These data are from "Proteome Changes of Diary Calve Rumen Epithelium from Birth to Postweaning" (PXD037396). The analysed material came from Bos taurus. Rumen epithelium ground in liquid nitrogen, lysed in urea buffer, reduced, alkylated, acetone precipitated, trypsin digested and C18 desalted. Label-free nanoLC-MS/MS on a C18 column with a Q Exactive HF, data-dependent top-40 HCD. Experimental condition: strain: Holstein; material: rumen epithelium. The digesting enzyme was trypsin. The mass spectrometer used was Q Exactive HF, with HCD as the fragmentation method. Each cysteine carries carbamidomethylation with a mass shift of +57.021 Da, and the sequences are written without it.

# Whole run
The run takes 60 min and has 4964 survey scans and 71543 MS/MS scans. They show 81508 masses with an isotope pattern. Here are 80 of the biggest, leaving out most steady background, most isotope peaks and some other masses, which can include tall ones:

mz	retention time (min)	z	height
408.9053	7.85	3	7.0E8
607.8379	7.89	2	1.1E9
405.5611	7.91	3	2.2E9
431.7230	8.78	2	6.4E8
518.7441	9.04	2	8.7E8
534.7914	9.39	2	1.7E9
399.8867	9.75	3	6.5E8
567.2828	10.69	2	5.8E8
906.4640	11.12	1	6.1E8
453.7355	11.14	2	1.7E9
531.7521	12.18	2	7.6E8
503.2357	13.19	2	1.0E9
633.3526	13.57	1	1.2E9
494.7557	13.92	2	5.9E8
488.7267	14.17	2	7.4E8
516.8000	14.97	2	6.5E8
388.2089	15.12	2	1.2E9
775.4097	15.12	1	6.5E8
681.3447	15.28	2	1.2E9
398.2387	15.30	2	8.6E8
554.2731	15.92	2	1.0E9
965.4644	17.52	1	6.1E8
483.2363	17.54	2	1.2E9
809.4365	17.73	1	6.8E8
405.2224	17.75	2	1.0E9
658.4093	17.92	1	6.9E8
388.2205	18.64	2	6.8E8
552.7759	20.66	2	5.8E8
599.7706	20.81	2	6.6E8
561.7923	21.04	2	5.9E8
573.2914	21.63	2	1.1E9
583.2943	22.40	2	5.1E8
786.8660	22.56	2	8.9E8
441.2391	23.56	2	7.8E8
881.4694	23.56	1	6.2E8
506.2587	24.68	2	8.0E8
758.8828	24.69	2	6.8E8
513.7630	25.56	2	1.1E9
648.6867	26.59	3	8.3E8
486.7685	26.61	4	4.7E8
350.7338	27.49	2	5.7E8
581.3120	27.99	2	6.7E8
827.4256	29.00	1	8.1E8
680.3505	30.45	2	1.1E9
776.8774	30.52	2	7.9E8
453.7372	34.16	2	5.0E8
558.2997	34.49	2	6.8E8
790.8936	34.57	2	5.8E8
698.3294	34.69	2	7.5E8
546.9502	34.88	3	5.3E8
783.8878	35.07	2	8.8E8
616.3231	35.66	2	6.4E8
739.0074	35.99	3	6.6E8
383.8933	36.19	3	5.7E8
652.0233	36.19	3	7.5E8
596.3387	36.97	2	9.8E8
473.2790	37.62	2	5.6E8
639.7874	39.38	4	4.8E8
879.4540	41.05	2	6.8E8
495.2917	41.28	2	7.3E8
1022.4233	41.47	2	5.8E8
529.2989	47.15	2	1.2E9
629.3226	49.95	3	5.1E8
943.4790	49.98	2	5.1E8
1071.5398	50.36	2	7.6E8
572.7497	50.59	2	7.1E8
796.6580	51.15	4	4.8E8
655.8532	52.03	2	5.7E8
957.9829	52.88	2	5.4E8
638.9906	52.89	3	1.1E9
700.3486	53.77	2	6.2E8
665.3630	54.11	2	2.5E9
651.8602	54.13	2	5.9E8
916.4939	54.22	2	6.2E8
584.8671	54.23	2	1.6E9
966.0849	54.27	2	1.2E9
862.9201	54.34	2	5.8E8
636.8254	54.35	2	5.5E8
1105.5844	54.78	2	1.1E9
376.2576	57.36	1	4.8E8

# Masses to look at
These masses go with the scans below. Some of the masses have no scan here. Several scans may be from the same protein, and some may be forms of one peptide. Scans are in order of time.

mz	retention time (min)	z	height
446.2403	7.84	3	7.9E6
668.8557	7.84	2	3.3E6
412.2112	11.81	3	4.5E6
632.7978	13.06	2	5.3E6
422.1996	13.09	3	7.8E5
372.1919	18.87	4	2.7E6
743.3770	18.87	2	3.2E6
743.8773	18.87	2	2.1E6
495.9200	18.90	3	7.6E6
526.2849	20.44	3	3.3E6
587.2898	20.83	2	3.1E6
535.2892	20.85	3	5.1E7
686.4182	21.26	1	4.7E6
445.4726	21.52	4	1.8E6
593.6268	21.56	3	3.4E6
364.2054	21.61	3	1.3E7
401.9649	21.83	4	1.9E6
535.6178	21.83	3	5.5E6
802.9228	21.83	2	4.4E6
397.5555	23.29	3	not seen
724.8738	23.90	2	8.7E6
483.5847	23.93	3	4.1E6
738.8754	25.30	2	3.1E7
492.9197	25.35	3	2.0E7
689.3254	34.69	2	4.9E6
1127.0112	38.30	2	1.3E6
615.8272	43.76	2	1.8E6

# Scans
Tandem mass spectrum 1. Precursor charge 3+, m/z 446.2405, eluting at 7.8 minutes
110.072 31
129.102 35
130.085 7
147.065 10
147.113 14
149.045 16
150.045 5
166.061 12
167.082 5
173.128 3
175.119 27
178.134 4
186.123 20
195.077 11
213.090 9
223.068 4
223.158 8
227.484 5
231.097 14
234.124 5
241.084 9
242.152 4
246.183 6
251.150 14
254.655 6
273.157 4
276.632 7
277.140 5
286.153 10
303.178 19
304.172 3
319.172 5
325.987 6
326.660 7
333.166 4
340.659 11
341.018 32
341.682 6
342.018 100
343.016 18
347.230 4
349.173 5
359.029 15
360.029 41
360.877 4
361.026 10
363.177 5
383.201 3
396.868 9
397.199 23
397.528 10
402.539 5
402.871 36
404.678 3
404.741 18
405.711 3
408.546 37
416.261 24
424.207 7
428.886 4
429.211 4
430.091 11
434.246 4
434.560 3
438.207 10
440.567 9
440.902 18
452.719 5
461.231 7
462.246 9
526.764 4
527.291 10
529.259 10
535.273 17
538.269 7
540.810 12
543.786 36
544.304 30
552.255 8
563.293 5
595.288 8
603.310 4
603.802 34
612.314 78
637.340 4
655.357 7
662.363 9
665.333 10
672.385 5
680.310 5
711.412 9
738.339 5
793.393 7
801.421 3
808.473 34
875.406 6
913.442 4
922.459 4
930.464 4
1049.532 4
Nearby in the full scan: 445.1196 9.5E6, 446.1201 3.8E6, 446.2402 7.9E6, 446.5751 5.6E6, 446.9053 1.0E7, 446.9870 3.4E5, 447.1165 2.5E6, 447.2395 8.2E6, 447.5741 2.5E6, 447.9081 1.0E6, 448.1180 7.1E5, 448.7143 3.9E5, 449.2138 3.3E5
Ions assigned: {"175.119": "y1 +R", "303.178": "y2 +Q", "416.261": "y3 +L", "672.385": "y5 +QQ", "801.421": "y6 +E", "930.464": "y7 +E", "543.786": "y8 2+ +R", "612.314": "y9 2+ +H", "408.546": "y9 3+", "251.150": "b2 +LH", "665.333": "b5 +REE", "333.166": "b5 2+", "793.393": "b6 +Q", "397.199": "b6 2+", "461.231": "b7 2+ +Q", "286.153": "y2-NH3", "527.291": "y4-NH3", "655.357": "y5-NH3", "913.442": "y7-NH3", "535.273": "y8-NH3 2+", "603.310": "y9-H2O 2+", "603.802": "y9-NH3 2+", "452.719": "b7-NH3 2+", "223.158": "a2", "637.340": "a5", "440.567": "p-NH3 3+", "552.255": "int HREE", "110.072": "Imm-H"}
Ranking:
#1 LHREEQQLQR: near certain, 99%
Protein: Trichohyalin (TCHH, A0A3Q1LZM5)

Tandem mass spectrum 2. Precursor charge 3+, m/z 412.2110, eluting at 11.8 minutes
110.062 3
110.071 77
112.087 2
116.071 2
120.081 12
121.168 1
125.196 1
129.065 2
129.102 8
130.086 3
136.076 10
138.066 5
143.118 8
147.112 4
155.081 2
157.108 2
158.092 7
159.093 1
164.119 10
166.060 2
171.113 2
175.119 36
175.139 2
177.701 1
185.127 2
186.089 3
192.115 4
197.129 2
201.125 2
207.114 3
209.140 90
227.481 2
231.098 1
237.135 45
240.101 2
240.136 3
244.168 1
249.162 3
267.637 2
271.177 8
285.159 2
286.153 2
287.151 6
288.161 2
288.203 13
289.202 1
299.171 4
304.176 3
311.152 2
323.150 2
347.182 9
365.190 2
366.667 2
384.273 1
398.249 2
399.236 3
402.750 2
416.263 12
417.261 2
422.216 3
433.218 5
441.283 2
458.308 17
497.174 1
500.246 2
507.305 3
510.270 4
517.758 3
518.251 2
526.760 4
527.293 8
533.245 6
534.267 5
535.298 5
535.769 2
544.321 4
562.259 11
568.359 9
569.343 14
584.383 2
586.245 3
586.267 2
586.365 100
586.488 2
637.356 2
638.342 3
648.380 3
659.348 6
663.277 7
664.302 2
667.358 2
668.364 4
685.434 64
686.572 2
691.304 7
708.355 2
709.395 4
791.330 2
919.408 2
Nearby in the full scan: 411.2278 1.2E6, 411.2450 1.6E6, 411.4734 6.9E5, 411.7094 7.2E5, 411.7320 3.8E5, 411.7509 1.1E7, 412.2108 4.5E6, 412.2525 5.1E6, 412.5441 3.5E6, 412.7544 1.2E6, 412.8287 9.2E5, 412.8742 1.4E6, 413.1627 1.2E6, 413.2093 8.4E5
Ions assigned: {"175.119": "y1 +R", "288.203": "y2 +L", "416.263": "y3 +Q", "544.321": "y4 +Q", "311.152": "y7 3+ +EEE", "304.176": "b2 +FR", "433.218": "b3 +E", "562.259": "b4 +E", "691.304": "b5 +E", "157.108": "y1-H2O", "158.092": "y1-NH3", "271.177": "y2-NH3", "398.249": "y3-H2O", "399.236": "y3-NH3", "527.293": "y4-NH3", "535.769": "y8-NH3 2+", "287.151": "b2-NH3", "534.267": "a4", "112.087": "Imm-R-NH3", "120.081": "Imm-F"}
Ranking:
#1 FREEEQQLR: near certain, 99%
Protein: Trichohyalin (TCHH, A0A3Q1LZM5)

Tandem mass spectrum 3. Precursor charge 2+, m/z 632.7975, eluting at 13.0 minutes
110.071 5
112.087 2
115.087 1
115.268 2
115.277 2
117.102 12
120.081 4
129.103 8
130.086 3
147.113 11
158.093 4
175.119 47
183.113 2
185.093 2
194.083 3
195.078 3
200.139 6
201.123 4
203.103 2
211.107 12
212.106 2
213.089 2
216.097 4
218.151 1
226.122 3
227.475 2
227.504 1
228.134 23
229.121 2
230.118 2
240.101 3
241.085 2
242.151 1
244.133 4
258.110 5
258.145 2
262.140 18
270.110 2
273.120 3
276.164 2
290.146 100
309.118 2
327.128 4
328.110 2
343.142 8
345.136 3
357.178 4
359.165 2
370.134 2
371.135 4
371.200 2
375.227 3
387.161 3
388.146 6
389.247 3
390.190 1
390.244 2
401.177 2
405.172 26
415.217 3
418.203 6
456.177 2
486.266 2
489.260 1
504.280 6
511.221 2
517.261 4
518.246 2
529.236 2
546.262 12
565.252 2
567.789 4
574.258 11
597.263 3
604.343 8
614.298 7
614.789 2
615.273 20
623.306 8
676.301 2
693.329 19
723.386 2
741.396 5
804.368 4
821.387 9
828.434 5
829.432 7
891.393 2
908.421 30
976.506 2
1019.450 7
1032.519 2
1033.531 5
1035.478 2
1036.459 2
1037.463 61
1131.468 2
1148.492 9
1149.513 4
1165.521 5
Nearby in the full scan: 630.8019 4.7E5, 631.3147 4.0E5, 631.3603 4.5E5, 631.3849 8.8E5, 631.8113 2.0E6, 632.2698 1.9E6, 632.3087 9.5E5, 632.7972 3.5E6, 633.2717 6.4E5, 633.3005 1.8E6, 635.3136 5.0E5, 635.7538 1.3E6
Ions assigned: {"175.119": "y1 +R", "290.146": "y2 +D", "418.203": "y3 +Q", "546.262": "y4 +Q", "693.329": "y5 +F", "821.387": "y6 +Q", "908.421": "y7 +S", "1037.463": "y8 +E", "1165.521": "y9 +Q", "228.134": "b2 +VQ", "357.178": "b3 +E", "158.093": "y1-NH3", "273.120": "y2-NH3", "401.177": "y3-NH3", "529.236": "y4-NH3", "676.301": "y5-NH3", "804.368": "y6-NH3", "891.393": "y7-NH3", "1019.450": "y8-H2O", "1148.492": "y9-NH3", "574.258": "y9-H2O 2+", "211.107": "b2-NH3", "200.139": "a2", "216.097": "int SQ", "258.110": "int QE", "112.087": "Imm-R-NH3", "120.081": "Imm-F"}
Ranking:
#1 VQESQFQQDR: near certain, 99%
Protein: Trichohyalin (TCHH, A0A3Q1LZM5)
Probably co-isolated: ETGFSHSQITR, charge 2, m/z 631.81; its peaks: y2 276.164, y3 389.247, y5 604.343, y6 741.396, y7 828.434, y9 1032.519

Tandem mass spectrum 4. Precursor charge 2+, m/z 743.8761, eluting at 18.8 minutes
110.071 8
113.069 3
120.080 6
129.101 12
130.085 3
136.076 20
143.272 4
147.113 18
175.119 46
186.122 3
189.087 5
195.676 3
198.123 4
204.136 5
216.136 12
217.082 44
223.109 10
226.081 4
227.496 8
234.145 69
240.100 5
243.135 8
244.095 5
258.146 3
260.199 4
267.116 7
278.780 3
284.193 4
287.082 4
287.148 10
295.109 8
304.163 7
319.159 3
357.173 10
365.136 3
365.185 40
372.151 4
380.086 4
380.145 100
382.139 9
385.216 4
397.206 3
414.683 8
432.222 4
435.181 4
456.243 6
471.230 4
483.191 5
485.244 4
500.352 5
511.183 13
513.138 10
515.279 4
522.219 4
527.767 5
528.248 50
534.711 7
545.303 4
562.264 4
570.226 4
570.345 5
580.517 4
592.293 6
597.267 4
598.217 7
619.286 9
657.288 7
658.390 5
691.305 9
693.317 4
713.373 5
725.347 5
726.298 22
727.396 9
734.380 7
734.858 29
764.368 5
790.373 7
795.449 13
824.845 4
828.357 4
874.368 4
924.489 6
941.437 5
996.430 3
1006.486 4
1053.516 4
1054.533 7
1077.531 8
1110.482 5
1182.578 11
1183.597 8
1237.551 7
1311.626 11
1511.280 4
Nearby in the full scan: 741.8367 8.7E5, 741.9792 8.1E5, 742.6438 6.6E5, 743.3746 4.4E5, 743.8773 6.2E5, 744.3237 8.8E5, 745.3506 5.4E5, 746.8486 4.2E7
Ions assigned: {"175.119": "y1 +R", "304.163": "y2 +E", "432.222": "y3 +Q", "545.303": "y4 +L", "658.390": "y5 +L", "795.449": "y6 +H", "924.489": "y7 +E", "1053.516": "y8 +E", "562.264": "b4", "691.305": "b5 +E", "828.357": "b6 +H", "414.683": "b6 2+", "941.437": "b7 +L", "471.230": "b7 2+", "1054.533": "b8 +L", "527.767": "b8 2+", "1182.578": "b9 +Q", "1311.626": "b10 +E", "287.148": "b2-NH3", "734.380": "p-H2O 2+", "734.858": "p-NH3 2+", "110.071": "Imm-H", "120.080": "Imm-F"}
Ranking:
#1 FREEEHLLQER at M+1: near certain, 99%
Protein: Trichohyalin (TCHH, A0A3Q1LZM5)

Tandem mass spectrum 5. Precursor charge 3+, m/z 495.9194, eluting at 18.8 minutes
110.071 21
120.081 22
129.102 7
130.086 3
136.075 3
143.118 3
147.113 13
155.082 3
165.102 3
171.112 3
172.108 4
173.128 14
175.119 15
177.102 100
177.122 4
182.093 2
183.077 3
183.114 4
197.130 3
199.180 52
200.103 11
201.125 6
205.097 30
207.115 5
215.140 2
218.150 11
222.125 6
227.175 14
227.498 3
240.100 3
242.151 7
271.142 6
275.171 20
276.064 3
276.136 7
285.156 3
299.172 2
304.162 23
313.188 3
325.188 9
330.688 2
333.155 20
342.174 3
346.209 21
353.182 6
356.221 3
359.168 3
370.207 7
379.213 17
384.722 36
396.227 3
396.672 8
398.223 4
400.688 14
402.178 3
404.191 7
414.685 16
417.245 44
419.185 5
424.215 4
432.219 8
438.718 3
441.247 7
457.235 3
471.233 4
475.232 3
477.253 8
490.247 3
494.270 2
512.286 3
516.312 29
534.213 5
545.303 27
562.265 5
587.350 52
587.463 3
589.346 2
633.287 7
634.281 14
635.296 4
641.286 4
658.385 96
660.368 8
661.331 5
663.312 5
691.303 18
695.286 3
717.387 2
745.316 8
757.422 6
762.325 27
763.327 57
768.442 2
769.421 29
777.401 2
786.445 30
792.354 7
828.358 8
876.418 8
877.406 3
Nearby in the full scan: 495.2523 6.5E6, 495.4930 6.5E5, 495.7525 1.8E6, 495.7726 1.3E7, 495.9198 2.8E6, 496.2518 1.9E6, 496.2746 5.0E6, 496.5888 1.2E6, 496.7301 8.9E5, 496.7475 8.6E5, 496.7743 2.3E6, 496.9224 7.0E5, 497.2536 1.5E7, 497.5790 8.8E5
Ions assigned: {"175.119": "y1 +R", "304.162": "y2 +E", "432.219": "y3 +Q", "545.303": "y4 +L", "658.385": "y5 +L", "398.223": "y6 2+ +H", "562.265": "b4", "691.303": "b5 +E", "828.358": "b6 +H", "414.685": "b6 2+", "471.233": "b7 2+ +L", "661.331": "y10-NH3 2+", "663.312": "a5", "490.247": "p-NH3 3+", "110.071": "Imm-H", "120.081": "Imm-F"}
Ranking:
#1 FREEEHLLQER: near certain, 99%
Protein: Trichohyalin (TCHH, A0A3Q1LZM5)
Probably co-isolated: GFQAAVAAGAK, charge 2, m/z 495.77; its peaks: y1 147.113, b2 205.097, y2 218.150, y3 275.171, b3 333.155, y4 346.209, b4 404.191, y5 417.245, b5 475.232, y6 516.312, y7 587.350, y9 786.445

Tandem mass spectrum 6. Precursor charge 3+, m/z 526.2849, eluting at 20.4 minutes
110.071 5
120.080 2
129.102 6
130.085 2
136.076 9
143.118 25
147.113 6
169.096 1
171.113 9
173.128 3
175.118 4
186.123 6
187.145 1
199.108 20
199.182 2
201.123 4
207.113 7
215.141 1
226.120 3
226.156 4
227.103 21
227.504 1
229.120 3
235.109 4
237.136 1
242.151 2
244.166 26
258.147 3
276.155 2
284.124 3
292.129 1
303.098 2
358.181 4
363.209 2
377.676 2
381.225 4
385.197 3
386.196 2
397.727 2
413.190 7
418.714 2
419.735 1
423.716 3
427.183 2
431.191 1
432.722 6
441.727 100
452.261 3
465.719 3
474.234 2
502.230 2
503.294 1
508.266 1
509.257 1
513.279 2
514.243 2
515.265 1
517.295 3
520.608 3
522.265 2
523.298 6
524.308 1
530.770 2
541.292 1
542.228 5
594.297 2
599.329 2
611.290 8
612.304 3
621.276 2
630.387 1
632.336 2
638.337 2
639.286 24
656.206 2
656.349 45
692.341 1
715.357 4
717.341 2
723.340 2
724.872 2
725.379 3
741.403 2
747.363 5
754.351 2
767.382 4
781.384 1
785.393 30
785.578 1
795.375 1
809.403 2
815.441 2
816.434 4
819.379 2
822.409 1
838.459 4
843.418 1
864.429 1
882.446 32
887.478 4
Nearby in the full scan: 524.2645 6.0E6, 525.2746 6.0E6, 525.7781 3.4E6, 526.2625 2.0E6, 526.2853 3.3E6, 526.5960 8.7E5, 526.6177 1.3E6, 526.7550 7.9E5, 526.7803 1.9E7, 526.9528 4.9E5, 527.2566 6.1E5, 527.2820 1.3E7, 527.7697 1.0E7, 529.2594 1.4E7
Ions assigned: {"147.113": "y1 +K", "276.155": "y2 +E", "517.295": "y4 +LQ", "630.387": "y5 +L", "887.478": "y7 +EQ", "724.872": "y11 2+", "474.234": "b7 2+", "530.770": "b8 2+ +L", "129.102": "y1-H2O", "130.085": "y1-NH3", "258.147": "y2-H2O", "386.196": "y3-H2O", "741.403": "y6-NH3", "465.719": "b7-NH3 2+", "522.265": "b8-NH3 2+", "520.608": "p-NH3 3+", "120.080": "Imm-F", "725.379": "y11 2+ isotope"}
Ranking:
#1 KFREEEQLLQEK: very likely, 90%
Protein: Trichohyalin (TCHH, A0A3Q1LZM5)
Probably co-isolated: GLPEGFAHPK, charge 2, m/z 526.78; its peaks: b2 171.113, y2 244.166, y3 381.225, y4 452.261, y5 599.329, y6 656.349, y7 785.393, y8 882.446

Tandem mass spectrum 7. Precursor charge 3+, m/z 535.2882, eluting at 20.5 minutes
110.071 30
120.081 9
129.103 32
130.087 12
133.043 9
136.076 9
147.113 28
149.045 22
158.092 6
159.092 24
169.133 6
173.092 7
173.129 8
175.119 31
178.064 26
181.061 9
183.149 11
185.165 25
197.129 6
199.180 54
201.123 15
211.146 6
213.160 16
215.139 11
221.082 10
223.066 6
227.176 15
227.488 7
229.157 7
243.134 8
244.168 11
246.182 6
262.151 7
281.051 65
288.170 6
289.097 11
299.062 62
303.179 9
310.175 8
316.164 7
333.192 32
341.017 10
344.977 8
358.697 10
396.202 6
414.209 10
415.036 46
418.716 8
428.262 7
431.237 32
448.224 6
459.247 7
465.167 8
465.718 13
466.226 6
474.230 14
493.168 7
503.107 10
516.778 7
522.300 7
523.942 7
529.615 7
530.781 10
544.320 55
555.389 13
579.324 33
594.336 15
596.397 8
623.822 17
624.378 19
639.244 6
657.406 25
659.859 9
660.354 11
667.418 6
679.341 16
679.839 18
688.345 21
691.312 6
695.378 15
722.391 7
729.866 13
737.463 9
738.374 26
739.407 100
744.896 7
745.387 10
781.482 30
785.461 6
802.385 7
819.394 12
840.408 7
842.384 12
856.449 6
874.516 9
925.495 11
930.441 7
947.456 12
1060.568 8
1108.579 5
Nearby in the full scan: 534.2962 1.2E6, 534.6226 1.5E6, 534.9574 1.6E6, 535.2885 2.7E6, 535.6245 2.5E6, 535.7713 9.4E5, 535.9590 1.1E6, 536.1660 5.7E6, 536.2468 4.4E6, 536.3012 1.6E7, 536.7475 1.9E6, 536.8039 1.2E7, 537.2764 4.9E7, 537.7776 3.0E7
Ions assigned: {"175.119": "y1 +R", "303.179": "y2 +Q", "431.237": "y3 +Q", "544.320": "y4 +L", "657.406": "y5 +L", "785.461": "y6 +Q", "738.374": "y11 2+", "819.394": "b6", "947.456": "b7 +Q", "474.230": "b7 2+", "530.781": "b8 2+ +L", "158.092": "y1-NH3", "414.209": "y3-NH3", "729.866": "y11-NH3 2+", "802.385": "b6-NH3", "930.441": "b7-NH3", "465.718": "b7-NH3 2+", "529.615": "p-NH3 3+", "120.081": "Imm-F"}
Ranking:
#1 KFREEEQLLQQR: near certain, 99%
Protein: Trichohyalin (TCHH, A0A3Q1LZM5)

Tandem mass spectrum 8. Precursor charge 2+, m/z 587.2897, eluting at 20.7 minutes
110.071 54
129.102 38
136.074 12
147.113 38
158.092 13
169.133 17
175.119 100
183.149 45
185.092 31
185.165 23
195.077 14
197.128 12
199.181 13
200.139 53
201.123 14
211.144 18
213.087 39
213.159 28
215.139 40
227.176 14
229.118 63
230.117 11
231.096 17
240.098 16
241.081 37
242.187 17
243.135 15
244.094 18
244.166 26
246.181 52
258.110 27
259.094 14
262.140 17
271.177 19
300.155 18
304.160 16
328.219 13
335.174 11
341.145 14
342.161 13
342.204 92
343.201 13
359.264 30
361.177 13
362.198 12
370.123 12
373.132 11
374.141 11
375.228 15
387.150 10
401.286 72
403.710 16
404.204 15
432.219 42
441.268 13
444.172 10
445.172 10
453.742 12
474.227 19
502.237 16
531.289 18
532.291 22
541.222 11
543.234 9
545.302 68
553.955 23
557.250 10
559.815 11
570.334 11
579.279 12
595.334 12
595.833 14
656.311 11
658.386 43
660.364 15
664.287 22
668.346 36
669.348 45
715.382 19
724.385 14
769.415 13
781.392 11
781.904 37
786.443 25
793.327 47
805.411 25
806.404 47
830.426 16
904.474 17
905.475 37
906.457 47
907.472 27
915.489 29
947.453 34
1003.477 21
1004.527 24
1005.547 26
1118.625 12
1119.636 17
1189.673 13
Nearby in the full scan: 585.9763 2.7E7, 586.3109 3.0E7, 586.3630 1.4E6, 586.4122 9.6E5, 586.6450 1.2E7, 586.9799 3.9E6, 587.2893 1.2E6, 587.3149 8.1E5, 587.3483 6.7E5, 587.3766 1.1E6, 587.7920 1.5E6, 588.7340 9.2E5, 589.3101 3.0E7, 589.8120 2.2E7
Ions assigned: {"175.119": "y1 +R", "304.160": "y2 +E", "432.219": "y3 +Q", "545.302": "y4 +L", "658.386": "y5 +L", "786.443": "y6 +Q", "915.489": "y7 +E", "259.094": "b2 +EE", "158.092": "y1-NH3", "769.415": "y6-NH3", "241.081": "b2-H2O", "370.123": "b3-H2O", "231.096": "a2"}
Ranking:
#1 EEEQLLQER: near certain, 99%
Protein: Trichohyalin (TCHH, A0A3Q1LZM5)

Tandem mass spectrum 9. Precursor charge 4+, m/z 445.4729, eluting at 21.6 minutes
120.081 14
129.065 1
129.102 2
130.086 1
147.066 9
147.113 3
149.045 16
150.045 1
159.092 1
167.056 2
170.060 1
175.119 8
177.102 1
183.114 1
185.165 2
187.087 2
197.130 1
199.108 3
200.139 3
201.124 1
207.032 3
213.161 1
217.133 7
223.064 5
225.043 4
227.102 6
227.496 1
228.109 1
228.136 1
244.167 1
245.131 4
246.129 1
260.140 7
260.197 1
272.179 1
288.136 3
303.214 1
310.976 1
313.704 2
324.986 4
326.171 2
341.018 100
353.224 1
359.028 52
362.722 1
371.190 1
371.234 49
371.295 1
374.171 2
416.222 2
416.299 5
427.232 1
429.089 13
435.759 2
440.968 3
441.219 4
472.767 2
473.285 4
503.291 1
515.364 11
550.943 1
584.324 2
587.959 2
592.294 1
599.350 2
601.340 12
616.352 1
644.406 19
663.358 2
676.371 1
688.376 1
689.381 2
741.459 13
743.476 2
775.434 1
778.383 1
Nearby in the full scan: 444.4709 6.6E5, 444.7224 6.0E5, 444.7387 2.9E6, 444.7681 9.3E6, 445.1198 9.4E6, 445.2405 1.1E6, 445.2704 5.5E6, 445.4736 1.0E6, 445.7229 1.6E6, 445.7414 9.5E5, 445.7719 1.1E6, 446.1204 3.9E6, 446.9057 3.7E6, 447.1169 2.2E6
Ions assigned: {"175.119": "y1 +R", "416.222": "y6 2+", "472.767": "y7 2+ +L", "550.943": "y12 3+", "440.968": "p-H2O 4+", "441.219": "p-NH3 4+"}
Ranking:
#1 QYREEELLREEER: very likely, 90%
Protein: Trichohyalin (TCHH, A0A3Q1LZM5)
Probably co-isolated: FPEVLKR, charge 2, m/z 444.77; its peaks: y2 303.214, b3 374.171, y3 416.299, y4 515.364, y5 644.406, y6 741.459

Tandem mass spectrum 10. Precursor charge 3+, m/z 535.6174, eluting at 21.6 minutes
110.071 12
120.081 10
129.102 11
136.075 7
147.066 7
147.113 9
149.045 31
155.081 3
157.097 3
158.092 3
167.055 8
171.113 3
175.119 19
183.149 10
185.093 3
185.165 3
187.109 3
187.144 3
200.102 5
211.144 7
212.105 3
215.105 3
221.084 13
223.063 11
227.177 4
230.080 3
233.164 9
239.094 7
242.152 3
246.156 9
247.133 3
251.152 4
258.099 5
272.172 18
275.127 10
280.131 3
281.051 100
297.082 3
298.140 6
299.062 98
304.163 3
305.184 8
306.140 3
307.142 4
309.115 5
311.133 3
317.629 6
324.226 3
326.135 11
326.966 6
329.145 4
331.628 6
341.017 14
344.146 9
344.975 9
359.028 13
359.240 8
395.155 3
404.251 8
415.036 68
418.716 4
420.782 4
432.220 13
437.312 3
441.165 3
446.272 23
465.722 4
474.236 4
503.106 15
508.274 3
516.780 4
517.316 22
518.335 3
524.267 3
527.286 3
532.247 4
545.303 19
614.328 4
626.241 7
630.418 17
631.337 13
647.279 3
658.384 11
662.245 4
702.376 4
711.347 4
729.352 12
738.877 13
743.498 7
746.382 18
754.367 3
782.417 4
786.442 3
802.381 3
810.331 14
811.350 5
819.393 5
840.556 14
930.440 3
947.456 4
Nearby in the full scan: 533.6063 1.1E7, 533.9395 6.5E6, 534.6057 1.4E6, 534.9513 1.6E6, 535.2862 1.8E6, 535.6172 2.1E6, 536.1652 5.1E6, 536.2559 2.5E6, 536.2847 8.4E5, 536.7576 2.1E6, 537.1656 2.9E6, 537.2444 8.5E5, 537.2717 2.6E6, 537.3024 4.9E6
Against scan 8, this peptide measures about 431.27 Da heavier. Shared peaks include that scan's y1, y2, y3, y4, y5 and y6.
Ions assigned: {"175.119": "y1 +R", "304.163": "y2 +E", "432.220": "y3 +Q", "545.303": "y4 +L", "658.384": "y5 +L", "786.442": "y6 +Q", "738.877": "y11 2+", "819.393": "b6", "947.456": "b7 +Q", "474.236": "b7 2+", "158.092": "y1-NH3", "527.286": "y4-H2O", "802.381": "b6-NH3", "930.440": "b7-NH3", "465.722": "b7-NH3 2+", "120.081": "Imm-F"}
Ranking:
#1 KFREEEQLLQER: very likely, 90%
Protein: Trichohyalin (TCHH, A0A3Q1LZM5)

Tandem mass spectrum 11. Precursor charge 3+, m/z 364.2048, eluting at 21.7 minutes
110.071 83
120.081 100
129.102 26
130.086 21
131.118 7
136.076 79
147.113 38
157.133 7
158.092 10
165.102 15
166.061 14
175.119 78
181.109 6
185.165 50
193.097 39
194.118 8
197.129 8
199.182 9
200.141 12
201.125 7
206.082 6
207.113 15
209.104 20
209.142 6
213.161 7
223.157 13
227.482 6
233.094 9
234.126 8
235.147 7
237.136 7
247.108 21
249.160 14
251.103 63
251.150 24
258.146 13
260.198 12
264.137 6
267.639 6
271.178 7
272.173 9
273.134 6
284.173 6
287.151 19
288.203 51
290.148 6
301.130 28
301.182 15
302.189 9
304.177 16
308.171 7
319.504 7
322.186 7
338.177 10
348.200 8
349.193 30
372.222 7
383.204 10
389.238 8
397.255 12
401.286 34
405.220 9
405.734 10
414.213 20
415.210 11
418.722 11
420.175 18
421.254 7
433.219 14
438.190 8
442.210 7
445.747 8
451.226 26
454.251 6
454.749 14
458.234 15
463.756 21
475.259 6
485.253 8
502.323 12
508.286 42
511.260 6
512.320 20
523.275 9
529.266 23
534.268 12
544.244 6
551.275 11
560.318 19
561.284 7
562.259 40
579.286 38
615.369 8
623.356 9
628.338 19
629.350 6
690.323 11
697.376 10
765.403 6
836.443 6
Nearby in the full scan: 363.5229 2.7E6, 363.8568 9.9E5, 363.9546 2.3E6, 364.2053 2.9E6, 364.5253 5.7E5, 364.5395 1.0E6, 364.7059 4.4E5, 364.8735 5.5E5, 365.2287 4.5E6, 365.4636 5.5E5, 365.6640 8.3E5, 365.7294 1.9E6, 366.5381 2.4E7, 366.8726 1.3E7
Ions assigned: {"175.119": "y1 +R", "288.203": "y2 +L", "401.286": "y3 +L", "304.177": "b2 +FR", "433.219": "b3 +E", "562.259": "b4 +E", "690.323": "b5 +Q", "158.092": "y1-NH3", "271.178": "y2-NH3", "512.320": "y4-NH3", "463.756": "y7-NH3 2+", "287.151": "b2-NH3", "415.210": "b3-H2O", "544.244": "b4-H2O", "405.220": "a3", "534.268": "a4", "120.081": "Imm-F"}
Ranking:
#1 FREEQLLR: near certain, 99%
Protein: Trichohyalin (TCHH, A0A3Q1LZM5)

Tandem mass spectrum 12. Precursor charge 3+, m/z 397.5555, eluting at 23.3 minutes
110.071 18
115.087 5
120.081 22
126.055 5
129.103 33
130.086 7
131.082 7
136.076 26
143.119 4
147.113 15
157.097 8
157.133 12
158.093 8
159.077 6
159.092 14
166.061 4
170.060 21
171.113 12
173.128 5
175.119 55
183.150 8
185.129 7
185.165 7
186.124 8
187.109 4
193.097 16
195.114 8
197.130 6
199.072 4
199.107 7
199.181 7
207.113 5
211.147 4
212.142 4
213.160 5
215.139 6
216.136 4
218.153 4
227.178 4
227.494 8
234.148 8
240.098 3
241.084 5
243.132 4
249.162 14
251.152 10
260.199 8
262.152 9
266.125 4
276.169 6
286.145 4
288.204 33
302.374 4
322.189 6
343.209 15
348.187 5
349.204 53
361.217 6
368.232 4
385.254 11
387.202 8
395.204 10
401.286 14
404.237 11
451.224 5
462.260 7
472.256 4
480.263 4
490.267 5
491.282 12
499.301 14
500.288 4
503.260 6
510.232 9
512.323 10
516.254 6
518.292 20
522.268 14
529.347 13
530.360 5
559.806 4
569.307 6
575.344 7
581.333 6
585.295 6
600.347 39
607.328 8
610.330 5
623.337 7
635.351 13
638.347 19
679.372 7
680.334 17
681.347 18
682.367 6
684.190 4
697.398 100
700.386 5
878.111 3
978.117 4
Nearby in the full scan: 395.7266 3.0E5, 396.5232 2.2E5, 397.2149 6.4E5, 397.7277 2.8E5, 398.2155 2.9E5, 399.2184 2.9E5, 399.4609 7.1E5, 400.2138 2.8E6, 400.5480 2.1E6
Ions assigned: {"175.119": "y1 +R", "288.204": "y2 +L", "401.286": "y3 +L", "529.347": "y4 +Q", "276.169": "b2 +KF", "404.237": "b3 +Q", "158.093": "y1-NH3", "512.323": "y4-NH3", "387.202": "b3-NH3", "516.254": "b4-NH3", "120.081": "Imm-F"}
Ranking:
#1 KFQEEQLLR: near certain, 99%
Protein: Trichohyalin (TCHH, A0A3Q1LZM5)

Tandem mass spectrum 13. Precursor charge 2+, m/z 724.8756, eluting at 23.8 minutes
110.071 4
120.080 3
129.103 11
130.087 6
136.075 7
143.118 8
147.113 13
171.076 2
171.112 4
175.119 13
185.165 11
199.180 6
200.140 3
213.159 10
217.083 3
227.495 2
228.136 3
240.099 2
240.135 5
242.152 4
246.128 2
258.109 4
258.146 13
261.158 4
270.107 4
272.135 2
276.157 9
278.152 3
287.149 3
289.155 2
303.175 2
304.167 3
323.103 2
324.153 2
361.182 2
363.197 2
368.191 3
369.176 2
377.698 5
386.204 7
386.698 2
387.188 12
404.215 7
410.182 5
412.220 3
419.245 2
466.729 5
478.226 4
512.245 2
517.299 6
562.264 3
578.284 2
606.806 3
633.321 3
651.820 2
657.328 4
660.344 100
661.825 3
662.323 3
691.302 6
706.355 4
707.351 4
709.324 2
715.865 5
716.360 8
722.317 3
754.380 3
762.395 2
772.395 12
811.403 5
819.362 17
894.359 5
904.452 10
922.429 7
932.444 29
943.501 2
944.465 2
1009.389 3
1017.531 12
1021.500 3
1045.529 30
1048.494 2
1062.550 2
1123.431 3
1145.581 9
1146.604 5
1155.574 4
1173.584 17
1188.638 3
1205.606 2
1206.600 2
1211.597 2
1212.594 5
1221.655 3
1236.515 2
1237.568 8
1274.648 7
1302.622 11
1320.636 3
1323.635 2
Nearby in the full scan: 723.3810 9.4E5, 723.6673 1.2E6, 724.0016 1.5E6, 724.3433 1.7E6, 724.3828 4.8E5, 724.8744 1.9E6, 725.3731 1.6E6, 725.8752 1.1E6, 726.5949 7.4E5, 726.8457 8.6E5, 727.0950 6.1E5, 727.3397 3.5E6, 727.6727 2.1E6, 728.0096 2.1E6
Compared with scan 6, the neutral mass is about 128.10 Da lighter. The peaks in common include that scan's y1, y2 and y4. Moved by the same mass, divided by the ion's charge: scan 6's b7 2+ to 410.182 (b6 2+ here), b8 2+ to 466.729 (b7 2+ here).
Ions assigned: {"147.113": "y1 +K", "276.157": "y2 +E", "404.215": "y3 +Q", "517.299": "y4 +L", "1145.581": "y9", "562.264": "b4", "691.302": "b5 +E", "819.362": "b6 +Q", "410.182": "b6 2+", "932.444": "b7 +L", "466.729": "b7 2+", "1045.529": "b8 +L", "1173.584": "b9 +Q", "1302.622": "b10 +E", "651.820": "b10 2+", "129.103": "y1-H2O", "130.087": "y1-NH3", "258.146": "y2-H2O", "386.204": "y3-H2O", "387.188": "y3-NH3", "287.149": "b2-NH3", "1155.574": "b9-H2O", "578.284": "b9-H2O 2+", "904.452": "a7", "1017.531": "a8", "715.865": "p-H2O 2+", "716.360": "p-NH3 2+", "120.080": "Imm-F"}
Ranking:
#1 FREEEQLLQEK: near certain, 99%
Protein: Trichohyalin (TCHH, A0A3Q1LZM5)

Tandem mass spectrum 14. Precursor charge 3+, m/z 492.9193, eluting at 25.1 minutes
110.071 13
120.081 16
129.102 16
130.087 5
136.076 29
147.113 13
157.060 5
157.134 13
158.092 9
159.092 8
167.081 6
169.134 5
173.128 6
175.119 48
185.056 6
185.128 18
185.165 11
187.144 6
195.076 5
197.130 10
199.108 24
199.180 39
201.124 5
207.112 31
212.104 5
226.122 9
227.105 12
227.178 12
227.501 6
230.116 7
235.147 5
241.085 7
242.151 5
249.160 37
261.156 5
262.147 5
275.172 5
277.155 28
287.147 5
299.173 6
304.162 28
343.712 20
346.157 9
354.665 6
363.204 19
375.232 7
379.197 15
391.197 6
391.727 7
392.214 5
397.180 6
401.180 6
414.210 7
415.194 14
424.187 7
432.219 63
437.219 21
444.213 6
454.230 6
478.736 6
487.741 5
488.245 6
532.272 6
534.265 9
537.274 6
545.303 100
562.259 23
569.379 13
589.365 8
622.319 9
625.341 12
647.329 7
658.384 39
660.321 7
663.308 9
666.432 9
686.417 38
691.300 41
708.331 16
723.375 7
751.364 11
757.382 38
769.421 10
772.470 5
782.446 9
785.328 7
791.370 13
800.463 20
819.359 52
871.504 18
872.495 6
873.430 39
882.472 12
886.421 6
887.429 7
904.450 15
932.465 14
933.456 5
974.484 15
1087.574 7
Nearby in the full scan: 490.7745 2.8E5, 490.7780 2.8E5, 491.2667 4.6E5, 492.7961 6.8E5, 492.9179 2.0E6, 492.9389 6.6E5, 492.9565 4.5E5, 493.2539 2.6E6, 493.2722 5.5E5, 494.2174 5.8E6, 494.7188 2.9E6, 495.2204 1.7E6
Against scan 10, the neutral mass is about 128.09 Da lighter. The peaks in common include that scan's y1, y2, y3, y4 and y5. Moved by the same mass: that scan's b6 to 691.300 (b5 here), b7 to 819.359 (b6 here).
Ions assigned: {"175.119": "y1 +R", "304.162": "y2 +E", "432.219": "y3 +Q", "545.303": "y4 +L", "658.384": "y5 +L", "562.259": "b4", "691.300": "b5 +E", "346.157": "b5 2+", "819.359": "b6 +Q", "932.465": "b7 +L", "158.092": "y1-NH3", "414.210": "y3-H2O", "415.194": "y3-NH3", "769.421": "y6-NH3", "287.147": "b2-NH3", "401.180": "b6-H2O 2+", "534.265": "a4", "663.308": "a5", "791.370": "a6", "904.450": "a7", "120.081": "Imm-F"}
Ranking:
#1 FREEEQLLQER: near certain, 99%
Protein: Trichohyalin (TCHH, A0A3Q1LZM5)

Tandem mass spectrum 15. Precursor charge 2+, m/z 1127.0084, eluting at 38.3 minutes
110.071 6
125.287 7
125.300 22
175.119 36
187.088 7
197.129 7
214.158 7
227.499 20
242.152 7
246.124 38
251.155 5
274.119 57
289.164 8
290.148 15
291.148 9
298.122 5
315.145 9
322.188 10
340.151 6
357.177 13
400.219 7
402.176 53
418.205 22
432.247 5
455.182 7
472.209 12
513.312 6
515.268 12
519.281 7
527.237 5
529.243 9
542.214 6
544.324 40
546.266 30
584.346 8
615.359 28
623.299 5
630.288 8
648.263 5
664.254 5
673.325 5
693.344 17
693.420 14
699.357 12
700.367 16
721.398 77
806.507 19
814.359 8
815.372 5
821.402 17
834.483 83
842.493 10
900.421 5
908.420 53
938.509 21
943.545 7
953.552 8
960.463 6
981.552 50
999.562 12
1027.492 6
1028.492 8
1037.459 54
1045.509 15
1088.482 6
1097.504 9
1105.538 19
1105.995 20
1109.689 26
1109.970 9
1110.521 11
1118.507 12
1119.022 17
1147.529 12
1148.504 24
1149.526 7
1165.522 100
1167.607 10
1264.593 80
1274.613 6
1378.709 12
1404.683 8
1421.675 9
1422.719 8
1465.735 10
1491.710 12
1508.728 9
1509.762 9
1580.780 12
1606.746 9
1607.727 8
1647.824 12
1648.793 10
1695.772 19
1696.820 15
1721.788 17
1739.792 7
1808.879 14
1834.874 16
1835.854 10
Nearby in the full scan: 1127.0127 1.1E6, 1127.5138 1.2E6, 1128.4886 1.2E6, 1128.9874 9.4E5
Compared with scan 3, this peptide measures about 988.42 Da heavier. Shared peaks include scan 3's y2, y3, y4, y5, y6, y7, y8 and y9.
Ions assigned: {"175.119": "y1 +R", "290.148": "y2 +D", "418.205": "y3 +Q", "546.266": "y4 +Q", "693.344": "y5 +F", "821.402": "y6 +Q", "908.420": "y7 +S", "1037.459": "y8 +E", "1165.522": "y9 +Q", "1264.593": "y10 +V", "1421.675": "y11 +R[Deamidated]", "1508.728": "y12 +S", "274.119": "b2 +SW", "402.176": "b3 +Q", "515.268": "b4 +L", "630.288": "b5 +D", "1088.482": "b9", "1835.854": "b15", "529.243": "y4-NH3", "1147.529": "y9-H2O", "1148.504": "y9-NH3", "1491.710": "y12-NH3", "246.124": "a2", "1118.507": "p-NH3 2+", "242.152": "int QL", "315.145": "int WQ", "357.177": "int QLD"}
Ranking:
#1 SWQLDDSR[Deamidated]VQESQFQQDR: very likely, 90%
Protein: Trichohyalin (TCHH, A0A3Q1LZM5)

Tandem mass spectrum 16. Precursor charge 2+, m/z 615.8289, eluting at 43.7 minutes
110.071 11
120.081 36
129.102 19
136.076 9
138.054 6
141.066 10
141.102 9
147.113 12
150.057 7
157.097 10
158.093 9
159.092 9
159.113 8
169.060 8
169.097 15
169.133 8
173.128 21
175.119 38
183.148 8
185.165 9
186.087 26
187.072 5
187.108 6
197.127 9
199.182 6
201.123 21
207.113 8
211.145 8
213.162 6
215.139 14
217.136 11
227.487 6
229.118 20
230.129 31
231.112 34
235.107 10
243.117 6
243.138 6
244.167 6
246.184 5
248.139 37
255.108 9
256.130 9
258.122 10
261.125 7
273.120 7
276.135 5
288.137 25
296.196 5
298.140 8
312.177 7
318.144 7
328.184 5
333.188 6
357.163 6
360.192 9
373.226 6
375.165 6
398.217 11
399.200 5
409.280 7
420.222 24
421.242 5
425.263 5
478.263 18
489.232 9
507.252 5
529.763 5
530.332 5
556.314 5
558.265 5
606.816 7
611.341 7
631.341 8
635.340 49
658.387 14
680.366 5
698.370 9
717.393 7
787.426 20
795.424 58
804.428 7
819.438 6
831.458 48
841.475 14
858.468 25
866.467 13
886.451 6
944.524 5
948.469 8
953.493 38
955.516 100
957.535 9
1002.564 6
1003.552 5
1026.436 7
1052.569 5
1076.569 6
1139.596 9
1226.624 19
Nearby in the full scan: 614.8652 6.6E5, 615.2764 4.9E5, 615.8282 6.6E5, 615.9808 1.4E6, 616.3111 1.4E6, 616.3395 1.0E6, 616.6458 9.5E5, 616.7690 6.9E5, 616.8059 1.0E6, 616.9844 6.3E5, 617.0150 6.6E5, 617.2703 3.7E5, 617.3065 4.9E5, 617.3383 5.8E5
Ions assigned: {"175.119": "y1 +R", "530.332": "y4 +LLE", "658.387": "y5 +Q", "787.426": "y6 +E", "858.468": "y7 +A", "955.516": "y8 +P", "478.263": "y8 2+", "276.135": "b2 +QF", "158.093": "y1-NH3", "258.122": "b2-H2O", "248.139": "a2", "606.816": "p-H2O 2+", "298.140": "int PAE", "120.081": "Imm-F"}
Ranking:
#1 QFPAEQLLER: near certain, 99%
Protein: Trichohyalin (TCHH, A0A3Q1LZM5)
Probably co-isolated: ANSFTVSSVSAPSWLHR, charge 3, m/z 615.98; its peaks: b2 186.087, b3 273.120, y2 312.177, y3 425.263, y4 611.341, y5 698.370, y6 795.424, y7 866.467, y8 953.493, y9 1052.569, y10 1139.596, y11 1226.624

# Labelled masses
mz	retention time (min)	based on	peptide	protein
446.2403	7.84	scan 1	LHREEQQLQR	TCHH
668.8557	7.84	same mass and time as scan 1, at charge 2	LHREEQQLQR	TCHH
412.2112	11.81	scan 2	FREEEQQLR	TCHH
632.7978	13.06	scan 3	VQESQFQQDR	TCHH
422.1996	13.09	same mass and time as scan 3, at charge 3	VQESQFQQDR	TCHH
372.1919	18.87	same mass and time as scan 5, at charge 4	FREEEHLLQER	TCHH
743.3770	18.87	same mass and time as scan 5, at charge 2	FREEEHLLQER	TCHH
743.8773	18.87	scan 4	FREEEHLLQER at M+1	TCHH
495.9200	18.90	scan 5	FREEEHLLQER	TCHH
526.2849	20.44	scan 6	KFREEEQLLQEK	TCHH
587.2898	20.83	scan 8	EEEQLLQER	TCHH
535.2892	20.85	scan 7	KFREEEQLLQQR	TCHH
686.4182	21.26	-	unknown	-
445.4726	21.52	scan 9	QYREEELLREEER	TCHH
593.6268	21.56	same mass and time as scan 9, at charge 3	QYREEELLREEER	TCHH
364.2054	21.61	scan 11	FREEQLLR	TCHH
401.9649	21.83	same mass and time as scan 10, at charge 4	KFREEEQLLQER	TCHH
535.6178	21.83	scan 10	KFREEEQLLQER	TCHH
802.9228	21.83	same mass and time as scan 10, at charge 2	KFREEEQLLQER	TCHH
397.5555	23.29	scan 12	KFQEEQLLR	TCHH
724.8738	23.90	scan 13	FREEEQLLQEK	TCHH
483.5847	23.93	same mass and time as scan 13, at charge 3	FREEEQLLQEK	TCHH
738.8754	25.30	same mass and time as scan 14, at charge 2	FREEEQLLQER	TCHH
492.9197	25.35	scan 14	FREEEQLLQER	TCHH
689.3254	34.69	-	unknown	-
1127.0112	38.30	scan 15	SWQLDDSR[Deamidated]VQESQFQQDR	TCHH
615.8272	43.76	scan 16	QFPAEQLLER	TCHH

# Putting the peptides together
- Scans 1, 2, 3, 4, 5, 6, 7, 8, 9, 10, 11, 12, 13, 14, 15 and 16: 15 peptides of Trichohyalin (TCHH, A0A3Q1LZM5). These scans cover residues 584-606, 661-678, 704-713, 782-792, 805-813, 829-836, 850-861, 962-973, 1007-1018 and 1211-1219 of its 1414 residues.